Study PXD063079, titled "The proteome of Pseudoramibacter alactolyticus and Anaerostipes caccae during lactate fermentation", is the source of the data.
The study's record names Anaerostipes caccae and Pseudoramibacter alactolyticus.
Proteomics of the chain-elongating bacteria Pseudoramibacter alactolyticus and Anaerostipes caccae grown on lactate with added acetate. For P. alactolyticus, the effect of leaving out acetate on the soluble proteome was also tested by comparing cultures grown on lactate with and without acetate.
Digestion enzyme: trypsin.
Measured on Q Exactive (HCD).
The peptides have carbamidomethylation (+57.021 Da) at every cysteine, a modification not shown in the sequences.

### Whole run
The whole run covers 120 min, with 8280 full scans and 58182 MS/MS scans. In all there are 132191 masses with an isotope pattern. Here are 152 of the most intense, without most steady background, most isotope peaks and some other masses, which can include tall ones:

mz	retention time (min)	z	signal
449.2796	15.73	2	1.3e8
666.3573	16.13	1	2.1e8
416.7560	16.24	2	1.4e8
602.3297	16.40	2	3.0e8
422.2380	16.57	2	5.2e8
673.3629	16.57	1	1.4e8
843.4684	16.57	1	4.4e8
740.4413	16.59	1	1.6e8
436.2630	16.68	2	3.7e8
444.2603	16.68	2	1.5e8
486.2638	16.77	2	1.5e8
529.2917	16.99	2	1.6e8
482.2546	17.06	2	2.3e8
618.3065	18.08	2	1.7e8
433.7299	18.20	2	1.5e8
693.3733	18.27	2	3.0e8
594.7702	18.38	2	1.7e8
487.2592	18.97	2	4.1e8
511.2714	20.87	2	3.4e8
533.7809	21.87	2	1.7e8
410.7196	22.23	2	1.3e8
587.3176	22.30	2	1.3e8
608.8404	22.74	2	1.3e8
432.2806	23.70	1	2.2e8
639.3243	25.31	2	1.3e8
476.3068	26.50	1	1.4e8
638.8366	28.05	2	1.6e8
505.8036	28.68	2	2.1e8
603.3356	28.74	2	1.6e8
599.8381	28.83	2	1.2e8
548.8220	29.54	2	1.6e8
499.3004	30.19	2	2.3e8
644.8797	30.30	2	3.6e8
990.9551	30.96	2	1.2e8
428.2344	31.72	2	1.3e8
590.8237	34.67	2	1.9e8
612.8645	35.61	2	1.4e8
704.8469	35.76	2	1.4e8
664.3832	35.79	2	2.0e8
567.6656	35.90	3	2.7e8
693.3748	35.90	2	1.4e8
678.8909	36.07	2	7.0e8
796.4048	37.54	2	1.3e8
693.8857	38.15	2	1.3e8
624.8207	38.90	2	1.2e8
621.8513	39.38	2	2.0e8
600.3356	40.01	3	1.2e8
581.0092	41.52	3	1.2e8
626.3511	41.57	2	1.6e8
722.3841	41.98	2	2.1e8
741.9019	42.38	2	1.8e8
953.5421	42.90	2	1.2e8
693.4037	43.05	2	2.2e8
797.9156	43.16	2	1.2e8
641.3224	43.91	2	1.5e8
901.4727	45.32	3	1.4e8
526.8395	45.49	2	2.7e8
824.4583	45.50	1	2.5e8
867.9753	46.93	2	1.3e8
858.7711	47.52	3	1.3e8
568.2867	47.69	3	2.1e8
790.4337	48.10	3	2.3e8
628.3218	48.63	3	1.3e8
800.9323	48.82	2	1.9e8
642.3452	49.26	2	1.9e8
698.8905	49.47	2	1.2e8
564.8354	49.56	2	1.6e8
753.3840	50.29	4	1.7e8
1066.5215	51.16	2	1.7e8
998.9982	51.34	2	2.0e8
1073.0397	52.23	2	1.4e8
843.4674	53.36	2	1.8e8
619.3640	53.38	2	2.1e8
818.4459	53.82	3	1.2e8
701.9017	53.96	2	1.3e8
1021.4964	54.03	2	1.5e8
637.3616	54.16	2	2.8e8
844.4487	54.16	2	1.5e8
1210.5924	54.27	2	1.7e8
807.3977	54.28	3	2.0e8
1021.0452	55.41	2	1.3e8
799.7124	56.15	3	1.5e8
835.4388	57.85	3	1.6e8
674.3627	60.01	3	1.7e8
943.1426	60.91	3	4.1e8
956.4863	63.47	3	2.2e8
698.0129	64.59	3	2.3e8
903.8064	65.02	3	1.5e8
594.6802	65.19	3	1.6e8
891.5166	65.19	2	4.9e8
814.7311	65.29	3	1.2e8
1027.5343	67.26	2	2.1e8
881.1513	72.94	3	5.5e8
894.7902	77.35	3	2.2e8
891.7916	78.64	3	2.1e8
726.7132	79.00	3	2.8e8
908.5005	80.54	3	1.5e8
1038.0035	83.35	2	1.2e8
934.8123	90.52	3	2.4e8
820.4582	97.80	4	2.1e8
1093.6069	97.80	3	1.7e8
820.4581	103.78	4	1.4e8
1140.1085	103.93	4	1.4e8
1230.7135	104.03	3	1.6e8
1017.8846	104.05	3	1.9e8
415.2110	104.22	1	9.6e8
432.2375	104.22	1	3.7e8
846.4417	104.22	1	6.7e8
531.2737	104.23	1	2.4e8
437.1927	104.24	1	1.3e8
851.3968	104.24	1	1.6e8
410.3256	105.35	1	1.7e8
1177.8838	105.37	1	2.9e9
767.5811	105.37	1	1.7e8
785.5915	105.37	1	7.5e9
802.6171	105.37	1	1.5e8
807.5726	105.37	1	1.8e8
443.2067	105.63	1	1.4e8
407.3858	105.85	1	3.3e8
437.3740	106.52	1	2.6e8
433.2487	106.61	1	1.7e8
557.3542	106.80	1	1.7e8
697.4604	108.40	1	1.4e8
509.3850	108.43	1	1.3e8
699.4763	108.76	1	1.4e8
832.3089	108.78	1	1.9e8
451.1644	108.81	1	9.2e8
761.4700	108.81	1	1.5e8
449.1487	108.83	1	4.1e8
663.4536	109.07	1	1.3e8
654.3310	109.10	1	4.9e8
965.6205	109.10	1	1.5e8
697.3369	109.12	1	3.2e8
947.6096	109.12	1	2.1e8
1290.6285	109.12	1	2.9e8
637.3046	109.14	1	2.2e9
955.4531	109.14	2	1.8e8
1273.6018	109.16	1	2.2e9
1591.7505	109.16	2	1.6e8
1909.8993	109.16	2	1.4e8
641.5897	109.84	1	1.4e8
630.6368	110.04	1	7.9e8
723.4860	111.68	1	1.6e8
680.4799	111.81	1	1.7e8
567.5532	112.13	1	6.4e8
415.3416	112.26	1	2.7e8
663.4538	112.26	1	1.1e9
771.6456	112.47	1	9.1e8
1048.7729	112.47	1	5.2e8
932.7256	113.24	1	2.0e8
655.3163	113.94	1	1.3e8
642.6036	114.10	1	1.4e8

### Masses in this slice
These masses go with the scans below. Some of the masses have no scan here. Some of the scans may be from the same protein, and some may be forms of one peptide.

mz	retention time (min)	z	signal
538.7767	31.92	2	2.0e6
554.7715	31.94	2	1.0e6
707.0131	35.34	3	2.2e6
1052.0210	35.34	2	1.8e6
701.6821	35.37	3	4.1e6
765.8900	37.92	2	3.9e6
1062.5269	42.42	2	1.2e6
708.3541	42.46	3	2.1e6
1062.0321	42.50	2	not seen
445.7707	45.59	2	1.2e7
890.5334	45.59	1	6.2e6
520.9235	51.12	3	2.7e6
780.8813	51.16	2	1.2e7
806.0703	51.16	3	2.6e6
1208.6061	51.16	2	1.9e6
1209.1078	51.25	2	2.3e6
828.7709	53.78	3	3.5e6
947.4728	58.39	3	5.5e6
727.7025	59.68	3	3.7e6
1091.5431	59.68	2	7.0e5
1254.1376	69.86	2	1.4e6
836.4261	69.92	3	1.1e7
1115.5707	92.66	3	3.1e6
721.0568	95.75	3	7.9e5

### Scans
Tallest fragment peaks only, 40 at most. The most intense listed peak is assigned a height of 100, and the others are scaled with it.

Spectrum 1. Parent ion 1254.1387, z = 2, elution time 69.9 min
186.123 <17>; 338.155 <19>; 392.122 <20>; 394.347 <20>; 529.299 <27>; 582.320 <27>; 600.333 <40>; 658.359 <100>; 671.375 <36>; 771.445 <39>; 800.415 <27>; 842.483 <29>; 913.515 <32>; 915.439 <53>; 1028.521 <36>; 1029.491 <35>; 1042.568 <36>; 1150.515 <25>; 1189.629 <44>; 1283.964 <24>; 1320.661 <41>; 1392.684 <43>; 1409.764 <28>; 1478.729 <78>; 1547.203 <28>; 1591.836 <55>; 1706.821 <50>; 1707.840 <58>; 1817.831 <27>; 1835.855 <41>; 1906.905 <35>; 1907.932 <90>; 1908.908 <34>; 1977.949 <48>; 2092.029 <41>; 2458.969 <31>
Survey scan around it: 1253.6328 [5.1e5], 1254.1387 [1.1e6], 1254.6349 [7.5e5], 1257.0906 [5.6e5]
Peak annotations:
m/z 186.123: b2+
m/z 529.299: b5+
m/z 582.320: b6-H2O+
m/z 600.333: b6+
m/z 658.359: y6+
m/z 671.375: b7+
m/z 771.445: y7+
m/z 800.415: b8+
m/z 842.483: y8+
m/z 913.515: y9+
m/z 915.439: b9+
m/z 1028.521: b10+
m/z 1042.568: y10+
m/z 1189.629: y11+
m/z 1320.661: y12+
m/z 1478.729: y14+
m/z 1591.836: y15+
m/z 1706.821: y16+
m/z 1906.905: y18+
m/z 1977.949: y19+
Peptide matches:
- GKETLAAEDISAMFEAAIGGIQQR isolated at M+1: near certain

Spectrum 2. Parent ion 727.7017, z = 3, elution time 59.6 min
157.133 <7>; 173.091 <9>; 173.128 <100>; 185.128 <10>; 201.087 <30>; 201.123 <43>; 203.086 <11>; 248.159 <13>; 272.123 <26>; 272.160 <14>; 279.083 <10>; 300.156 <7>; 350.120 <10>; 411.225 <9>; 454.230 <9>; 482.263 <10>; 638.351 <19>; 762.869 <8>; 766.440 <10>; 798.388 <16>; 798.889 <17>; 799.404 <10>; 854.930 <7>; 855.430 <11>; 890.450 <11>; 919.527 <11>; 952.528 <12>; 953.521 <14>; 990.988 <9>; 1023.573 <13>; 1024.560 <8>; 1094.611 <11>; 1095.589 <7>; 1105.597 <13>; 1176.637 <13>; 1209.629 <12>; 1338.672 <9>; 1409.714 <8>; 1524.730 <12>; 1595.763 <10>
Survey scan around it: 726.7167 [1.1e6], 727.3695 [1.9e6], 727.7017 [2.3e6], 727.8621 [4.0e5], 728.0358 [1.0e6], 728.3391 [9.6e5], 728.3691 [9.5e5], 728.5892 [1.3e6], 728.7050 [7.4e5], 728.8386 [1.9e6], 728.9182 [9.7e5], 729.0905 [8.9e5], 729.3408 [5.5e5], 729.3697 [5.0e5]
Peak annotations:
m/z 157.133: internal IA-CO
m/z 173.091: internal AE-CO
m/z 173.128: a2+
m/z 185.128: internal IA
m/z 201.087: internal AE
m/z 201.123: b2+
m/z 248.159: y2+
m/z 272.123: internal AEA
m/z 272.160: b3+
m/z 300.156: internal LAD
m/z 411.225: y3+
m/z 454.230: b5-H2O+
m/z 482.263: y4+
m/z 638.351: y6+
m/z 762.869: y14++
m/z 766.440: y7+
m/z 798.388: y15++
m/z 798.889: y15++ 13C
m/z 854.930: y16++
m/z 855.430: y16++ 13C
m/z 890.450: y17++
m/z 952.528: y8+
m/z 1023.573: y9+
m/z 1094.611: y10+
m/z 1209.629: y11+
m/z 1338.672: y12+
m/z 1409.714: y13+
m/z 1524.730: y14+
m/z 1595.763: y15+
Peptide matches:
- SIAEALADAEDAAWKGVAYTK isolated at M+1: near certain

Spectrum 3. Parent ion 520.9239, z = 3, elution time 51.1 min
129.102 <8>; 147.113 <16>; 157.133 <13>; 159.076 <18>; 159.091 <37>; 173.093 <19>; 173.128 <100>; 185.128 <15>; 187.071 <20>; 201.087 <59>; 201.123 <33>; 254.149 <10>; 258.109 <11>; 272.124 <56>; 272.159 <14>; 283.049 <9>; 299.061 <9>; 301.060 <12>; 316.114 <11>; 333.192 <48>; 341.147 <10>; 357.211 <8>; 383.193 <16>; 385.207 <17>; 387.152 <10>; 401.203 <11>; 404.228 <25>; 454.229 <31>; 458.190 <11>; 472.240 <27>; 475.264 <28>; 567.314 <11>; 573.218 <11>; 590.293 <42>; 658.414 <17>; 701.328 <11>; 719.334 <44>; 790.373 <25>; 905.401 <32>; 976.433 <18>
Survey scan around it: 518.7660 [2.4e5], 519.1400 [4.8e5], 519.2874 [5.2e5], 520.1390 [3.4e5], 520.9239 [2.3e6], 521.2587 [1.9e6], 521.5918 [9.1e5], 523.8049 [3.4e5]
Peak annotations:
m/z 129.102: y1-H2O+
m/z 147.113: y1+
m/z 157.133: internal IA-CO
m/z 159.076: internal AD-CO
m/z 159.091: imm W
m/z 173.093: internal AE-CO
m/z 173.128: a2+
m/z 185.128: internal IA
m/z 187.071: internal AD
m/z 201.087: internal AE
m/z 201.123: b2+
m/z 254.149: b3-H2O+
m/z 258.109: internal ADA
m/z 272.124: internal AEA
m/z 272.159: b3+
m/z 316.114: internal DAE
m/z 333.192: y2+
m/z 383.193: b4-H2O+
m/z 385.207: internal IAEA
m/z 387.152: internal ADAE
m/z 401.203: b4+
m/z 404.228: y3+
m/z 454.229: b5-H2O+
m/z 472.240: b5+
m/z 475.264: y4+
m/z 567.314: b6-H2O+
m/z 590.293: y5+
m/z 701.328: y6-H2O+
m/z 719.334: y6+
m/z 790.373: y7+
m/z 905.401: y8+
m/z 976.433: y9+
Peptide matches:
- SIAEALADAEDAAWK: near certain

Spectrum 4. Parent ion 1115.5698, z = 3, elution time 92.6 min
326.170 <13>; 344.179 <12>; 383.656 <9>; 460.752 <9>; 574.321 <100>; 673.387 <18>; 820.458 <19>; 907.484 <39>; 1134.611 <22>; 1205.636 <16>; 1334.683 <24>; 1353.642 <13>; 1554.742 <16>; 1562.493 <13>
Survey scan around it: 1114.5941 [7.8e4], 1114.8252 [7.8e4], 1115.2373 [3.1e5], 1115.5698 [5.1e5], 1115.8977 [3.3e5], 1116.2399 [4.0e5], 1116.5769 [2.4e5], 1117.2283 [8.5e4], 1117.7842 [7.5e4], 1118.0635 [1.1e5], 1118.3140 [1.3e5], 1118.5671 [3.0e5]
Peak annotations:
m/z 326.170: internal LET-H2O
m/z 344.179: internal LET
m/z 574.321: y6+
m/z 673.387: y7+
m/z 820.458: y8+
m/z 907.484: y9+
m/z 1134.611: y11+
m/z 1205.636: y12+
m/z 1334.683: y13+
m/z 1353.642: b12+
m/z 1554.742: b29-H2O++
Peptide matches:
- GIDWEHPGAYINSILETLEANLSFVPASTAK isolated at M+1: likely
- GIDWEHPGAYIN[Deamidated]SILETLEANLSFVPASTAK: long shot
Either deamidation, or the instrument picked a heavier isotope.

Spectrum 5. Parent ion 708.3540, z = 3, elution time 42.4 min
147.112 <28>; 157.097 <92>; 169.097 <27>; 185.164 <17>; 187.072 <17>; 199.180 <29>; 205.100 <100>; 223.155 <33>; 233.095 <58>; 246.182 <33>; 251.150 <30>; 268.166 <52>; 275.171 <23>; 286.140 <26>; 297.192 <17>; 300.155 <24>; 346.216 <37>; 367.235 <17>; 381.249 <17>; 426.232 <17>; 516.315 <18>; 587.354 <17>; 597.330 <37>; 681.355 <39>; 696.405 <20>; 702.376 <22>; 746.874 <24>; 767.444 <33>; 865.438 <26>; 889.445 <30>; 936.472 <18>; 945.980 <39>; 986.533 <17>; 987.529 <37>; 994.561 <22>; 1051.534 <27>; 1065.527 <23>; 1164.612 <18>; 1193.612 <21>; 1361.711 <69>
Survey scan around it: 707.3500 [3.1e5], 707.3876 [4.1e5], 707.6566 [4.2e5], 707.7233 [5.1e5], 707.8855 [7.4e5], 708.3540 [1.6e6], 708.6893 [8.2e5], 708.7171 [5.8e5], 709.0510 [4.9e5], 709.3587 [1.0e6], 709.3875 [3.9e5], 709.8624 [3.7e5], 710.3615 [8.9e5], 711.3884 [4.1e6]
Peak annotations:
m/z 147.112: y1+
m/z 169.097: internal PA
m/z 187.072: internal DA
m/z 205.100: a2+
m/z 233.095: b2+
m/z 275.171: y3+
m/z 286.140: internal DAV
m/z 297.192: internal PAK
m/z 300.155: internal LDA
m/z 426.232: internal PAKE
m/z 516.315: y6+
m/z 587.354: y7+
m/z 681.355: y14++
m/z 702.376: y8+
m/z 746.874: y15++
m/z 865.438: y9+
m/z 936.472: y10+
m/z 945.980: y19++
m/z 1065.527: y11+
m/z 1193.612: y12+
m/z 1361.711: y14+
Peptide matches:
- TMLDAVMPAKEAYDAGIAAGK: near certain

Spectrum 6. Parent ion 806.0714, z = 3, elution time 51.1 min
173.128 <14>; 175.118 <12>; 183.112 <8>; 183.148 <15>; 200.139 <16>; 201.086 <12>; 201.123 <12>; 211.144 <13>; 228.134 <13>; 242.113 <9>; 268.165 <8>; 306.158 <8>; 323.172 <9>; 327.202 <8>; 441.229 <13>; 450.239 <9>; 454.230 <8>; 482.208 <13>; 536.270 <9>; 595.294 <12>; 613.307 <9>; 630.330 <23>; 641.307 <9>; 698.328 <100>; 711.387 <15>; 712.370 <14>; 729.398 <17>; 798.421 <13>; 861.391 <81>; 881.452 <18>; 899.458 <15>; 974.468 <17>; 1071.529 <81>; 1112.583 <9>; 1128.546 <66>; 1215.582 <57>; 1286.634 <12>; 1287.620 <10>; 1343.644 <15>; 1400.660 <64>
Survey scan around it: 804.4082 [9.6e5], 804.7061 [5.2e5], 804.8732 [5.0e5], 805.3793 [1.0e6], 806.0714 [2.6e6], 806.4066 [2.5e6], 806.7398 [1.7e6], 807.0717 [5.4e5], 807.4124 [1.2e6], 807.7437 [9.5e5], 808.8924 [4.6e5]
Peak annotations:
m/z 173.128: internal TV-CO
m/z 175.118: y1+
m/z 183.112: internal TV-H2O
m/z 183.148: internal PL-CO
m/z 200.139: a2+
m/z 201.123: internal TV
m/z 211.144: internal PL
m/z 228.134: b2+
m/z 242.113: internal SGP
m/z 268.165: internal GPL
m/z 306.158: y2+
m/z 536.270: y9++
m/z 613.307: b6-NH3+
m/z 630.330: b6+
m/z 641.307: y5+
m/z 698.328: y6+
m/z 711.387: b7-H2O+
m/z 712.370: b7-NH3+
m/z 729.398: b7+
m/z 798.421: b8-H2O+
m/z 861.391: y7+
m/z 899.458: b9-H2O+
m/z 974.468: y8+
m/z 1071.529: y9+
m/z 1112.583: b12-H2O+
m/z 1128.546: y10+
m/z 1215.582: y11+
m/z 1286.634: y12+
m/z 1343.644: y13+
m/z 1400.660: y14+
Peptide matches:
- QVGMTLVSTVGGASGPLYGTAYMR: near certain

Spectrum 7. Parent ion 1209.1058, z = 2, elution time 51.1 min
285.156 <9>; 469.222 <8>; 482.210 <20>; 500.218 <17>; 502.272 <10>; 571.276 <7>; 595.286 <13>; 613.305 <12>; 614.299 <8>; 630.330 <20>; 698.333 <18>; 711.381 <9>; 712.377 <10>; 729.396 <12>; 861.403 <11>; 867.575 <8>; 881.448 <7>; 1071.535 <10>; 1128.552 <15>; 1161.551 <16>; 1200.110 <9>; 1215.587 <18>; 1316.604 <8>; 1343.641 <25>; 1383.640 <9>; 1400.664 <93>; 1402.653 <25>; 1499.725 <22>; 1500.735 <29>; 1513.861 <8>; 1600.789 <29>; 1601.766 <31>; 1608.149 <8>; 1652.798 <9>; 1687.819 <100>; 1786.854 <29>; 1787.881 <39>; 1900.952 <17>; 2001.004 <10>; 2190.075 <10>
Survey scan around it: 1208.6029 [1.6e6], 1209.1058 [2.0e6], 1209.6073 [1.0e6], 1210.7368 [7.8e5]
Peak annotations:
m/z 285.156: b3+
m/z 469.222: y3+
m/z 500.218: b5-NH3+
m/z 613.305: b6-NH3+
m/z 630.330: b6+
m/z 698.333: y6+
m/z 711.381: b7-H2O+
m/z 712.377: b7-NH3+
m/z 729.396: b7+
m/z 861.403: y7+
m/z 1071.535: y9+
m/z 1128.552: y10+
m/z 1200.110: precursor-NH3++
m/z 1215.587: y11+
m/z 1343.641: y13+
m/z 1383.640: y14-NH3+
m/z 1400.664: y14+
m/z 1499.725: y15+
m/z 1500.735: y15+ 13C
m/z 1600.789: y16+
m/z 1687.819: y17+
m/z 1786.854: y18+
m/z 2001.004: y20+
Peptide matches:
- QVGMTLVSTVGGASGPLYGTAYMR isolated at M+1: near certain

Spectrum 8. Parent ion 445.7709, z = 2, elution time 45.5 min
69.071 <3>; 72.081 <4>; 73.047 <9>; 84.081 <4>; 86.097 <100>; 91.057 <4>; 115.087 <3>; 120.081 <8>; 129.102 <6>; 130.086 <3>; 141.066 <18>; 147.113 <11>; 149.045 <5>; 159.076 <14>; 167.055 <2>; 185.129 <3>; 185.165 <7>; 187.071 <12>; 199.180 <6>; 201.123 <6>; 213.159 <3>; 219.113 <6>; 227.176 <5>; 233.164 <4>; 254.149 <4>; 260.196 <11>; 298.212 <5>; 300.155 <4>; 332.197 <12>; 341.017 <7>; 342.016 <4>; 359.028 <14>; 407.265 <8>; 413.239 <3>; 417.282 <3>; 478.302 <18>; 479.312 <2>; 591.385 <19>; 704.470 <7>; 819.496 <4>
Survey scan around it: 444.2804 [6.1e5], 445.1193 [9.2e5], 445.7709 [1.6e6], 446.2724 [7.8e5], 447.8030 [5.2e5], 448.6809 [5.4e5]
Peak annotations:
m/z 84.081: imm K-NH3
m/z 86.097: imm L/I
m/z 120.081: imm F
m/z 129.102: y1-H2O+
m/z 130.086: y1-NH3+
m/z 147.113: y1+
m/z 159.076: a2+
m/z 185.129: internal LA
m/z 187.071: b2+
m/z 199.180: internal IL-CO
m/z 219.113: internal AF
m/z 227.176: internal IL
m/z 260.196: y2+
m/z 298.212: internal ILA
m/z 300.155: b3+
m/z 332.197: internal LAF
m/z 407.265: y3+
m/z 413.239: b4+
m/z 478.302: y4+
m/z 591.385: y5+
m/z 704.470: y6+
m/z 819.496: y7+
Peptide matches:
- ADILAFIK: near certain

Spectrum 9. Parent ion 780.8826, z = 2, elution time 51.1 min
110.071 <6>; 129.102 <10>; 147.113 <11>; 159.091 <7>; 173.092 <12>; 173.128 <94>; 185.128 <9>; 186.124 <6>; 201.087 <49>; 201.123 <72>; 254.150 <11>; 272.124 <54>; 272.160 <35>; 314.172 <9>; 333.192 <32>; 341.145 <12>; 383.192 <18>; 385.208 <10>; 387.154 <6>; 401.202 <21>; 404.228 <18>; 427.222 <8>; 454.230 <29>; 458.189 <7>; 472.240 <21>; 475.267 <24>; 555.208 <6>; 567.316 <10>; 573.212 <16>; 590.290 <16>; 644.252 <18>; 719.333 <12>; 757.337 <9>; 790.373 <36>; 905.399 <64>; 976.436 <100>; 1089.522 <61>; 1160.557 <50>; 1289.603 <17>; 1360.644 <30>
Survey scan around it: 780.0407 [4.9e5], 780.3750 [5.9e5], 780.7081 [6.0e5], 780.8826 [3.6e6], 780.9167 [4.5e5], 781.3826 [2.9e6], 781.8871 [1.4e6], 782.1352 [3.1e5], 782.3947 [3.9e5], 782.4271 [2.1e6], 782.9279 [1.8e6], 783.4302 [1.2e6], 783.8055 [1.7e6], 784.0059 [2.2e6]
Same neutral mass as scan 3, at another charge and at about the same time. Recurring here: scan 3's y2+, y3+, y4+, y5+, y6+, y7+, y8+ and y9+.
Peak annotations:
m/z 129.102: y1-H2O+
m/z 147.113: y1+
m/z 159.091: imm W
m/z 173.092: internal AE-CO
m/z 173.128: a2+
m/z 185.128: internal IA
m/z 201.087: internal AE
m/z 201.123: b2+
m/z 254.150: b3-H2O+
m/z 272.124: internal AEA
m/z 272.160: b3+
m/z 314.172: internal IAE
m/z 333.192: y2+
m/z 383.192: b4-H2O+
m/z 385.208: internal IAEA
m/z 387.154: internal ADAE
m/z 401.202: b4+
m/z 404.228: y3+
m/z 454.230: b5-H2O+
m/z 472.240: b5+
m/z 475.267: y4+
m/z 567.316: b6-H2O+
m/z 590.290: y5+
m/z 719.333: y6+
m/z 790.373: y7+
m/z 905.399: y8+
m/z 976.436: y9+
m/z 1089.522: y10+
m/z 1160.557: y11+
m/z 1289.603: y12+
m/z 1360.644: y13+
Peptide matches:
- SIAEALADAEDAAWK: near certain

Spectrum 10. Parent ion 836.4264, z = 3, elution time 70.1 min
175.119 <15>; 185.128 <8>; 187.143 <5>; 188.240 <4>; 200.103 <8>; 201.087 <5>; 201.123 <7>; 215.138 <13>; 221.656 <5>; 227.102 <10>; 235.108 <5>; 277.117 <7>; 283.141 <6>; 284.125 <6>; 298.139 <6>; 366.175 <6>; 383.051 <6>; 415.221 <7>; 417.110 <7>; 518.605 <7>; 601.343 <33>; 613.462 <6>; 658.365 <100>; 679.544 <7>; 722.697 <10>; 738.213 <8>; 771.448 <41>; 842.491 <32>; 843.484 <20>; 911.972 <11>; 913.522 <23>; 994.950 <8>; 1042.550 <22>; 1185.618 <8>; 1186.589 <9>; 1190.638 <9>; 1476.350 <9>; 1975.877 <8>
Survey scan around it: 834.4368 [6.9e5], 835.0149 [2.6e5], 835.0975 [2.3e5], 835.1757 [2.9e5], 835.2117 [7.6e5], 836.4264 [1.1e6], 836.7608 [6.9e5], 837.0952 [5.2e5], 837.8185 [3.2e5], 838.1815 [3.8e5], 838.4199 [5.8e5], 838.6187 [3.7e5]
Peak annotations:
m/z 175.119: y1+
m/z 185.128: internal LA
m/z 187.143: internal TL-CO
m/z 201.087: internal AE
m/z 201.123: internal IS
m/z 215.138: internal TL
m/z 277.117: internal FE
m/z 298.139: b3-NH3+
m/z 415.221: internal ETLA
m/z 601.343: y5+
m/z 658.365: y6+
m/z 771.448: y7+
m/z 842.491: y8+
m/z 913.522: y9+
m/z 1186.589: b12+
Peptide matches:
- GKETLAAEDISAMFEAAIGGIQQR isolated at M+1: very likely

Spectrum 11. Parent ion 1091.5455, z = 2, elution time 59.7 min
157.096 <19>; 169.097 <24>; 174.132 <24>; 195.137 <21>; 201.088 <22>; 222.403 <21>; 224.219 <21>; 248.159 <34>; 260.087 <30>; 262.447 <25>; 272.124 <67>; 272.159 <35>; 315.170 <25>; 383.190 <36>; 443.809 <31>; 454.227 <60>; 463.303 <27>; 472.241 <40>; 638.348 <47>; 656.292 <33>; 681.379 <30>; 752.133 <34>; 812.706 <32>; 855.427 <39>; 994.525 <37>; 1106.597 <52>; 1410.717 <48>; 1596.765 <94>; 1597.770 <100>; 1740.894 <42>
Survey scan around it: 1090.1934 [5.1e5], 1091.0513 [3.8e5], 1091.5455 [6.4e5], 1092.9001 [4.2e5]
Peak annotations:
m/z 248.159: y2+
m/z 272.124: internal AEA
m/z 272.159: b3+
m/z 383.190: b4-H2O+
m/z 454.227: b5-H2O+
m/z 472.241: b5+
m/z 638.348: y6+
Peptide matches:
- SIAEALADAEDAAWKGVAYTK isolated at M+2: toss-up

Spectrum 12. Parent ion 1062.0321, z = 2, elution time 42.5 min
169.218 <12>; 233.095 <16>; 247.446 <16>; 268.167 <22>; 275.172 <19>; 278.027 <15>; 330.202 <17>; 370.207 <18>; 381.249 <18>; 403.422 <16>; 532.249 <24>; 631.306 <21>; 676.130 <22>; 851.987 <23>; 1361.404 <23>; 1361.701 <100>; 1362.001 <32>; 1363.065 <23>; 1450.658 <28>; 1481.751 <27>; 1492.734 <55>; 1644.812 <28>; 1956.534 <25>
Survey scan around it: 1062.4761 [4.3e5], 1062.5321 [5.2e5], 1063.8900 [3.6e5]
The same neutral mass as scan 5, at another charge and at about the same time. Recurring here: scan 5's b2+, y3+ and y14+.
Peak annotations:
m/z 233.095: b2+
m/z 275.172: y3+
m/z 532.249: b5+
m/z 631.306: b6+
m/z 1361.701: y14+
m/z 1492.734: y15+
m/z 1644.812: y17-H2O+
Peptide matches:
- TMLDAVMPAKEAYDAGIAAGK: very likely

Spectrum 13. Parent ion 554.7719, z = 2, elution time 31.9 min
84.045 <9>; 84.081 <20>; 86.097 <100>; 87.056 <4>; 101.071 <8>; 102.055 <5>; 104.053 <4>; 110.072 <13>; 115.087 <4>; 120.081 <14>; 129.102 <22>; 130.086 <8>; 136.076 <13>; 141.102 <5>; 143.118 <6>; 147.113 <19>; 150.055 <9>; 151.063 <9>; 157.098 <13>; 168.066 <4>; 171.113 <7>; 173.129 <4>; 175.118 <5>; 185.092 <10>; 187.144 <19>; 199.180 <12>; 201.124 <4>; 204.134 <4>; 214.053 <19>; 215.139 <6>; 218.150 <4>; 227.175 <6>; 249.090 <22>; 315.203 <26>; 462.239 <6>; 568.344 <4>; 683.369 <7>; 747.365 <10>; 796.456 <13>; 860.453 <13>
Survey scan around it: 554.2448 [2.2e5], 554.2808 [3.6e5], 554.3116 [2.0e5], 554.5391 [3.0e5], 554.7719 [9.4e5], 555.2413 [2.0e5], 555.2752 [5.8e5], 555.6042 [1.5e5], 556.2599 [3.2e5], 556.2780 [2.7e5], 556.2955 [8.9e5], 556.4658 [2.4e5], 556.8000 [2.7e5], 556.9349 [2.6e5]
Peak annotations:
m/z 84.081: imm K-NH3
m/z 86.097: imm L/I
m/z 104.053: imm M
m/z 129.102: y1-H2O+
m/z 130.086: y1-NH3+
m/z 143.118: internal AV-CO
m/z 147.113: y1+
m/z 171.113: internal AV
m/z 185.092: b2-CH4SO+
m/z 201.124: y2-NH3+
m/z 218.150: y2+
m/z 249.090: b2+
m/z 315.203: y3+
m/z 462.239: y4+
m/z 568.344: y6-CH4SO+
m/z 683.369: y7-CH4SO+
m/z 747.365: y7+
m/z 796.456: y8-CH4SO+
m/z 860.453: y8+
Peptide matches:
- TM[Oxidation]LDAVM[Oxidation]PAK: near certain

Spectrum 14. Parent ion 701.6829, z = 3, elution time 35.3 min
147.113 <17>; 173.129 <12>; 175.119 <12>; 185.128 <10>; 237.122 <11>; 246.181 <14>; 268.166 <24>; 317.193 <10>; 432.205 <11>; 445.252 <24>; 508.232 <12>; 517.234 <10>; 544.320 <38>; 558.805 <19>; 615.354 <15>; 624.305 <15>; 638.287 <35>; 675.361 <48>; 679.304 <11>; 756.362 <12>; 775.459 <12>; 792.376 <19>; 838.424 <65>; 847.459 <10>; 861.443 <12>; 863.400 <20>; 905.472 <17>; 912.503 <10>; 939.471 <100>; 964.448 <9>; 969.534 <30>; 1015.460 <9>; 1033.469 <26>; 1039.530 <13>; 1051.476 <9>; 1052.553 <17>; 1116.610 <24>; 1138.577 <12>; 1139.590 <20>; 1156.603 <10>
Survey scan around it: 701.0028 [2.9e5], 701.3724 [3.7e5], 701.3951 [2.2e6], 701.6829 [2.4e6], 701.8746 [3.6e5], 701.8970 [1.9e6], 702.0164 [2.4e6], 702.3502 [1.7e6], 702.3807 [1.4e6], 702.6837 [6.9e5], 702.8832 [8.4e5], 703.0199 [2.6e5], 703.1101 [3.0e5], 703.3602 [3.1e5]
Peak annotations:
m/z 173.129: a2+
m/z 175.119: y1+
m/z 317.193: y3+
m/z 432.205: b9++
m/z 445.252: y4+
m/z 517.234: b11-H2O++
m/z 544.320: y5+
m/z 624.305: b13-H2O++
m/z 638.287: b6+
m/z 675.361: y6+
m/z 838.424: y7+
m/z 863.400: b9+
m/z 939.471: y8+
m/z 964.448: b10+
m/z 1033.469: b11-H2O+
m/z 1051.476: b11+
m/z 1052.553: y9+
m/z 1139.590: y10+
Peptide matches:
- SIGHQDPGATSITYMVQAAR: near certain

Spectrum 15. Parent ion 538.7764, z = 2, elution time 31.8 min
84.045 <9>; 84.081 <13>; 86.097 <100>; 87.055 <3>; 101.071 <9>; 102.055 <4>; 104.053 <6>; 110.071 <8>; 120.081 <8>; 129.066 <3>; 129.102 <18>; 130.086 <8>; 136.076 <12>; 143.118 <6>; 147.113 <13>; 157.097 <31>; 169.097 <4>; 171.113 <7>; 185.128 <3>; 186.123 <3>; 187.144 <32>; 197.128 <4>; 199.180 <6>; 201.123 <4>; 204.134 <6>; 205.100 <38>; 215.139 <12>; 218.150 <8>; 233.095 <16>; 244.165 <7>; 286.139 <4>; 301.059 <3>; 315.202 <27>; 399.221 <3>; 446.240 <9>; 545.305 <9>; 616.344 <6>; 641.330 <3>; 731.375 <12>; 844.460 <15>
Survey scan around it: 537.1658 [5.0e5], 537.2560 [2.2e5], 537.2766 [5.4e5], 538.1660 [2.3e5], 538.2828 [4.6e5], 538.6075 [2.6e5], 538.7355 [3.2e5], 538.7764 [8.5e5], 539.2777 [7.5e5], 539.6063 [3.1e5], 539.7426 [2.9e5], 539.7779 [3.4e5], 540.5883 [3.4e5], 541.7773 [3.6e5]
Against scan 13, the neutral mass is about 31.99 Da lighter. Recurring here: scan 13's y1+, y2+ and y3+.
Peak annotations:
m/z 84.081: imm K-NH3
m/z 86.097: imm L/I
m/z 104.053: imm M
m/z 129.102: y1-H2O+
m/z 130.086: y1-NH3+
m/z 143.118: internal AV-CO
m/z 147.113: y1+
m/z 169.097: internal PA
m/z 171.113: internal AV
m/z 201.123: y2-NH3+
m/z 205.100: a2+
m/z 218.150: y2+
m/z 233.095: b2+
m/z 286.139: internal DAV
m/z 315.202: y3+
m/z 399.221: internal LDAV
m/z 446.240: y4+
m/z 616.344: y6+
m/z 731.375: y7+
m/z 844.460: y8+
Peptide matches:
- TMLDAVMPAK: near certain

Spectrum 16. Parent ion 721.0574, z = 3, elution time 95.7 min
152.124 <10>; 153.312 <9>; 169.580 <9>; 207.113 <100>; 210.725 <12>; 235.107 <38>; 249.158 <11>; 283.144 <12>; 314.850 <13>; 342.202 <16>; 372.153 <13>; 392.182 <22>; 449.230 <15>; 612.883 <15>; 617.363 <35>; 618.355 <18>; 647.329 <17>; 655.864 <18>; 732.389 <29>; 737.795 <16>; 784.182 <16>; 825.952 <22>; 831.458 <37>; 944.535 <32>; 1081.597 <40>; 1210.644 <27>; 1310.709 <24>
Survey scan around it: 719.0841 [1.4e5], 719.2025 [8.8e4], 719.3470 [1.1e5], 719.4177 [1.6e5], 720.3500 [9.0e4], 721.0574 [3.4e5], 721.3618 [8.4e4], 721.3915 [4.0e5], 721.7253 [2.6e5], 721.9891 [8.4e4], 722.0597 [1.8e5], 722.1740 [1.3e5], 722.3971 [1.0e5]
Peak annotations:
m/z 207.113: a2+
m/z 235.107: b2+
m/z 342.202: internal LDL
m/z 392.182: internal YLD
m/z 617.363: y5+
m/z 732.389: y6+
m/z 825.952: y14++
m/z 831.458: y7+
m/z 944.535: y8+
m/z 1081.597: y9+
m/z 1210.644: y10+
Peptide matches:
- SFYLDLLVEHIVDSLLER: very likely

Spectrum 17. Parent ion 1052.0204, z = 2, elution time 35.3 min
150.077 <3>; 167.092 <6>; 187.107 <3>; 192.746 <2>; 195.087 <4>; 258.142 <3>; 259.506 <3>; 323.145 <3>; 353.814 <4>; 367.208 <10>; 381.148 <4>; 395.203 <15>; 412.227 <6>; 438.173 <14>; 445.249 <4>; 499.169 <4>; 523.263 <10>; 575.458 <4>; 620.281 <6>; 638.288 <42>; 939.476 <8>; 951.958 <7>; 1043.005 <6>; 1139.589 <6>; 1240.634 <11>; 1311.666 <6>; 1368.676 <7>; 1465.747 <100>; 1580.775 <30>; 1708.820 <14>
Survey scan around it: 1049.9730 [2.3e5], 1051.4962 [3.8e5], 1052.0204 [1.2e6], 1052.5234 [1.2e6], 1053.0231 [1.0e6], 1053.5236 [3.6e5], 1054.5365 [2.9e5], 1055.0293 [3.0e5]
Same neutral mass as scan 14, at another charge and at about the same time. Shared peaks include that scan's b6+, y4+, y8+ and y10+.
Peak annotations:
m/z 167.092: internal GH-CO
m/z 195.087: internal GH
m/z 258.142: b3+
m/z 323.145: internal GHQ
m/z 367.208: a4+
m/z 381.148: internal HQD
m/z 395.203: b4+
m/z 438.173: internal GHQD
m/z 445.249: y4+
m/z 523.263: b5+
m/z 620.281: b6-H2O+
m/z 638.288: b6+
m/z 939.476: y8+
m/z 951.958: y18++
m/z 1043.005: precursor-H2O++
m/z 1139.589: y10+
m/z 1240.634: y11+
m/z 1311.666: y12+
m/z 1368.676: y13+
m/z 1465.747: y14+
m/z 1580.775: y15+
m/z 1708.820: y16+
Peptide matches:
- SIGHQDPGATSITYMVQAAR: near certain

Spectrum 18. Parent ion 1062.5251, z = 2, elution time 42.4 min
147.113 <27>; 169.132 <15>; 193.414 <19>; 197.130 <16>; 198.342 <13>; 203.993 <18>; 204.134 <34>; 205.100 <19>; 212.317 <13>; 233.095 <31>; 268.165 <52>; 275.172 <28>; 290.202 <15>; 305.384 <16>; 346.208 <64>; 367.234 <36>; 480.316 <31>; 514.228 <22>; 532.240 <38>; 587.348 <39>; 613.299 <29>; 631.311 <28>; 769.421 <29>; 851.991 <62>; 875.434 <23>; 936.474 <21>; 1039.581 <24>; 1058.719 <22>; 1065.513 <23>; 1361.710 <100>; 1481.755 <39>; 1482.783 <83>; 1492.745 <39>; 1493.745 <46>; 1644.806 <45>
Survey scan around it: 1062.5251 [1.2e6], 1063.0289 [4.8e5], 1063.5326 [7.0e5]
Peak annotations:
m/z 147.113: y1+
m/z 204.134: y2+
m/z 205.100: a2+
m/z 233.095: b2+
m/z 275.172: y3+
m/z 346.208: y4+
m/z 514.228: b5-H2O+
m/z 532.240: b5+
m/z 587.348: y7+
m/z 613.299: b6-H2O+
m/z 631.311: b6+
m/z 936.474: y10+
m/z 1065.513: y11+
m/z 1361.710: y14+
m/z 1492.745: y15+
m/z 1493.745: y15+ 13C
Peptide matches:
- TMLDAVMPAKEAYDAGIAAGK isolated at M+1: near certain

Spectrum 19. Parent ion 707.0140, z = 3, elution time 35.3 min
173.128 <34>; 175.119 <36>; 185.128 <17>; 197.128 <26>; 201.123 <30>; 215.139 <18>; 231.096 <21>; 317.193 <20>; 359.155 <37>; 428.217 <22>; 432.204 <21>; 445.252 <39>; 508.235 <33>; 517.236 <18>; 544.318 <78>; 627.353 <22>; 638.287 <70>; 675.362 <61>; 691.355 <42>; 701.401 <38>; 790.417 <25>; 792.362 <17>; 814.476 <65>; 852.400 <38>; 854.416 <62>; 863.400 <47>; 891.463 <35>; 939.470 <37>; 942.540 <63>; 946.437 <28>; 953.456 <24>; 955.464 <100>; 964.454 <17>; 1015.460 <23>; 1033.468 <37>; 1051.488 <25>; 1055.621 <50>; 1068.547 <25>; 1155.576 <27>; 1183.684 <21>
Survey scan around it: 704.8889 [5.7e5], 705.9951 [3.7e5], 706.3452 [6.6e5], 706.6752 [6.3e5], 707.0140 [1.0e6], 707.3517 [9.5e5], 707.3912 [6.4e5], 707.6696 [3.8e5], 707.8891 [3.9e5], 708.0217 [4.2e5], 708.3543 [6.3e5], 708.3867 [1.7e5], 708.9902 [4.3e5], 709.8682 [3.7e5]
Relative to scan 14, the neutral mass is about 15.99 Da heavier. Shared peaks include that scan's b9+, b9++, b10+, b11+, y1+, y3+, y4+ and y5+. Shifted by that mass: that scan's y6+ to 691.355, y7+ to 854.416, y8+ to 955.464, y9+ to 1068.547, y10+ to 1155.576.
Peak annotations:
m/z 173.128: a2+
m/z 175.119: y1+
m/z 197.128: internal IT-H2O
m/z 201.123: b2+
m/z 215.139: internal IT
m/z 317.193: y3+
m/z 432.204: b9++
m/z 445.252: y4+
m/z 517.236: b11-H2O++
m/z 544.318: y5+
m/z 627.353: y6-CH4SO+
m/z 638.287: b6+
m/z 691.355: y6+
m/z 790.417: y7-CH4SO+
m/z 792.362: b8+
m/z 854.416: y7+
m/z 863.400: b9+
m/z 891.463: y8-CH4SO+
m/z 946.437: b10-H2O+
m/z 955.464: y8+
m/z 964.454: b10+
m/z 1033.468: b11-H2O+
m/z 1051.488: b11+
m/z 1068.547: y9+
m/z 1155.576: y10+
Peptide matches:
- SIGHQDPGATSITYM[Oxidation]VQAAR: near certain

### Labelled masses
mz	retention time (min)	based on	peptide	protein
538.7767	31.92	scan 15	TMLDAVMPAK	dhaL
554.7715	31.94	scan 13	TM[Oxidation]LDAVM[Oxidation]PAK	dhaL
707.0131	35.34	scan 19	SIGHQDPGATSITYM[Oxidation]VQAAR	dhaL
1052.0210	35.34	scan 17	SIGHQDPGATSITYMVQAAR	dhaL
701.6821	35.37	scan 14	SIGHQDPGATSITYMVQAAR	dhaL
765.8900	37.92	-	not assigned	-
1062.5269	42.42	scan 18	TMLDAVMPAKEAYDAGIAAGK isolated at M+1	dhaL
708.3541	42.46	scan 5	TMLDAVMPAKEAYDAGIAAGK	dhaL
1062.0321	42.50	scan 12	TMLDAVMPAKEAYDAGIAAGK	dhaL
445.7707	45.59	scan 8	ADILAFIK	dhaL
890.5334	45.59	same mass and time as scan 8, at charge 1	ADILAFIK	dhaL
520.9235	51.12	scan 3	SIAEALADAEDAAWK	dhaL
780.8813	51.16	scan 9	SIAEALADAEDAAWK	dhaL
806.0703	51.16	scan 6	QVGMTLVSTVGGASGPLYGTAYMR	dhaL
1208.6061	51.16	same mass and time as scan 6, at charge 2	QVGMTLVSTVGGASGPLYGTAYMR	dhaL
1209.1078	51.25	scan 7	QVGMTLVSTVGGASGPLYGTAYMR isolated at M+1	dhaL
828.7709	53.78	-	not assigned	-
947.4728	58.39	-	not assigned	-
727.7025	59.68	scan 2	SIAEALADAEDAAWKGVAYTK isolated at M+1	dhaL
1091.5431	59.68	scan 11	SIAEALADAEDAAWKGVAYTK isolated at M+2 (uncertain)	dhaL, if the peptide is right
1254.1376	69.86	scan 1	GKETLAAEDISAMFEAAIGGIQQR isolated at M+1	dhaL
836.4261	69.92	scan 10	GKETLAAEDISAMFEAAIGGIQQR isolated at M+1	dhaL
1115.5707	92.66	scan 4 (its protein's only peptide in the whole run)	GIDWEHPGAYINSILETLEANLSFVPASTAK isolated at M+1 (uncertain)	csm1 (rests on one peptide)
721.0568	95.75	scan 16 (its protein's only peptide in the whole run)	SFYLDLLVEHIVDSLLER	csm1 (rests on one peptide)

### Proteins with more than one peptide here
- Scans 1, 2, 3, 5, 6, 7, 8, 9, 10, 12, 13, 14, 15, 17, 18 and 19: 8 peptides of phosphoenolpyruvate--glycerone phosphotransferase (dhaL, E6MJW9). These scans cover residues 17-24, 78-101, 108-131, 140-181 and 197-216 of its 222 residues. Scan 11 may belong here too.
- Scans 4 and 16: 2 peptides of CRISPR system single-strand-specific deoxyribonuclease Cas10/Csm1 (subtype III-A) (csm1, E6MH34). These scans cover residues 165-195 and 276-293 of its 803 residues.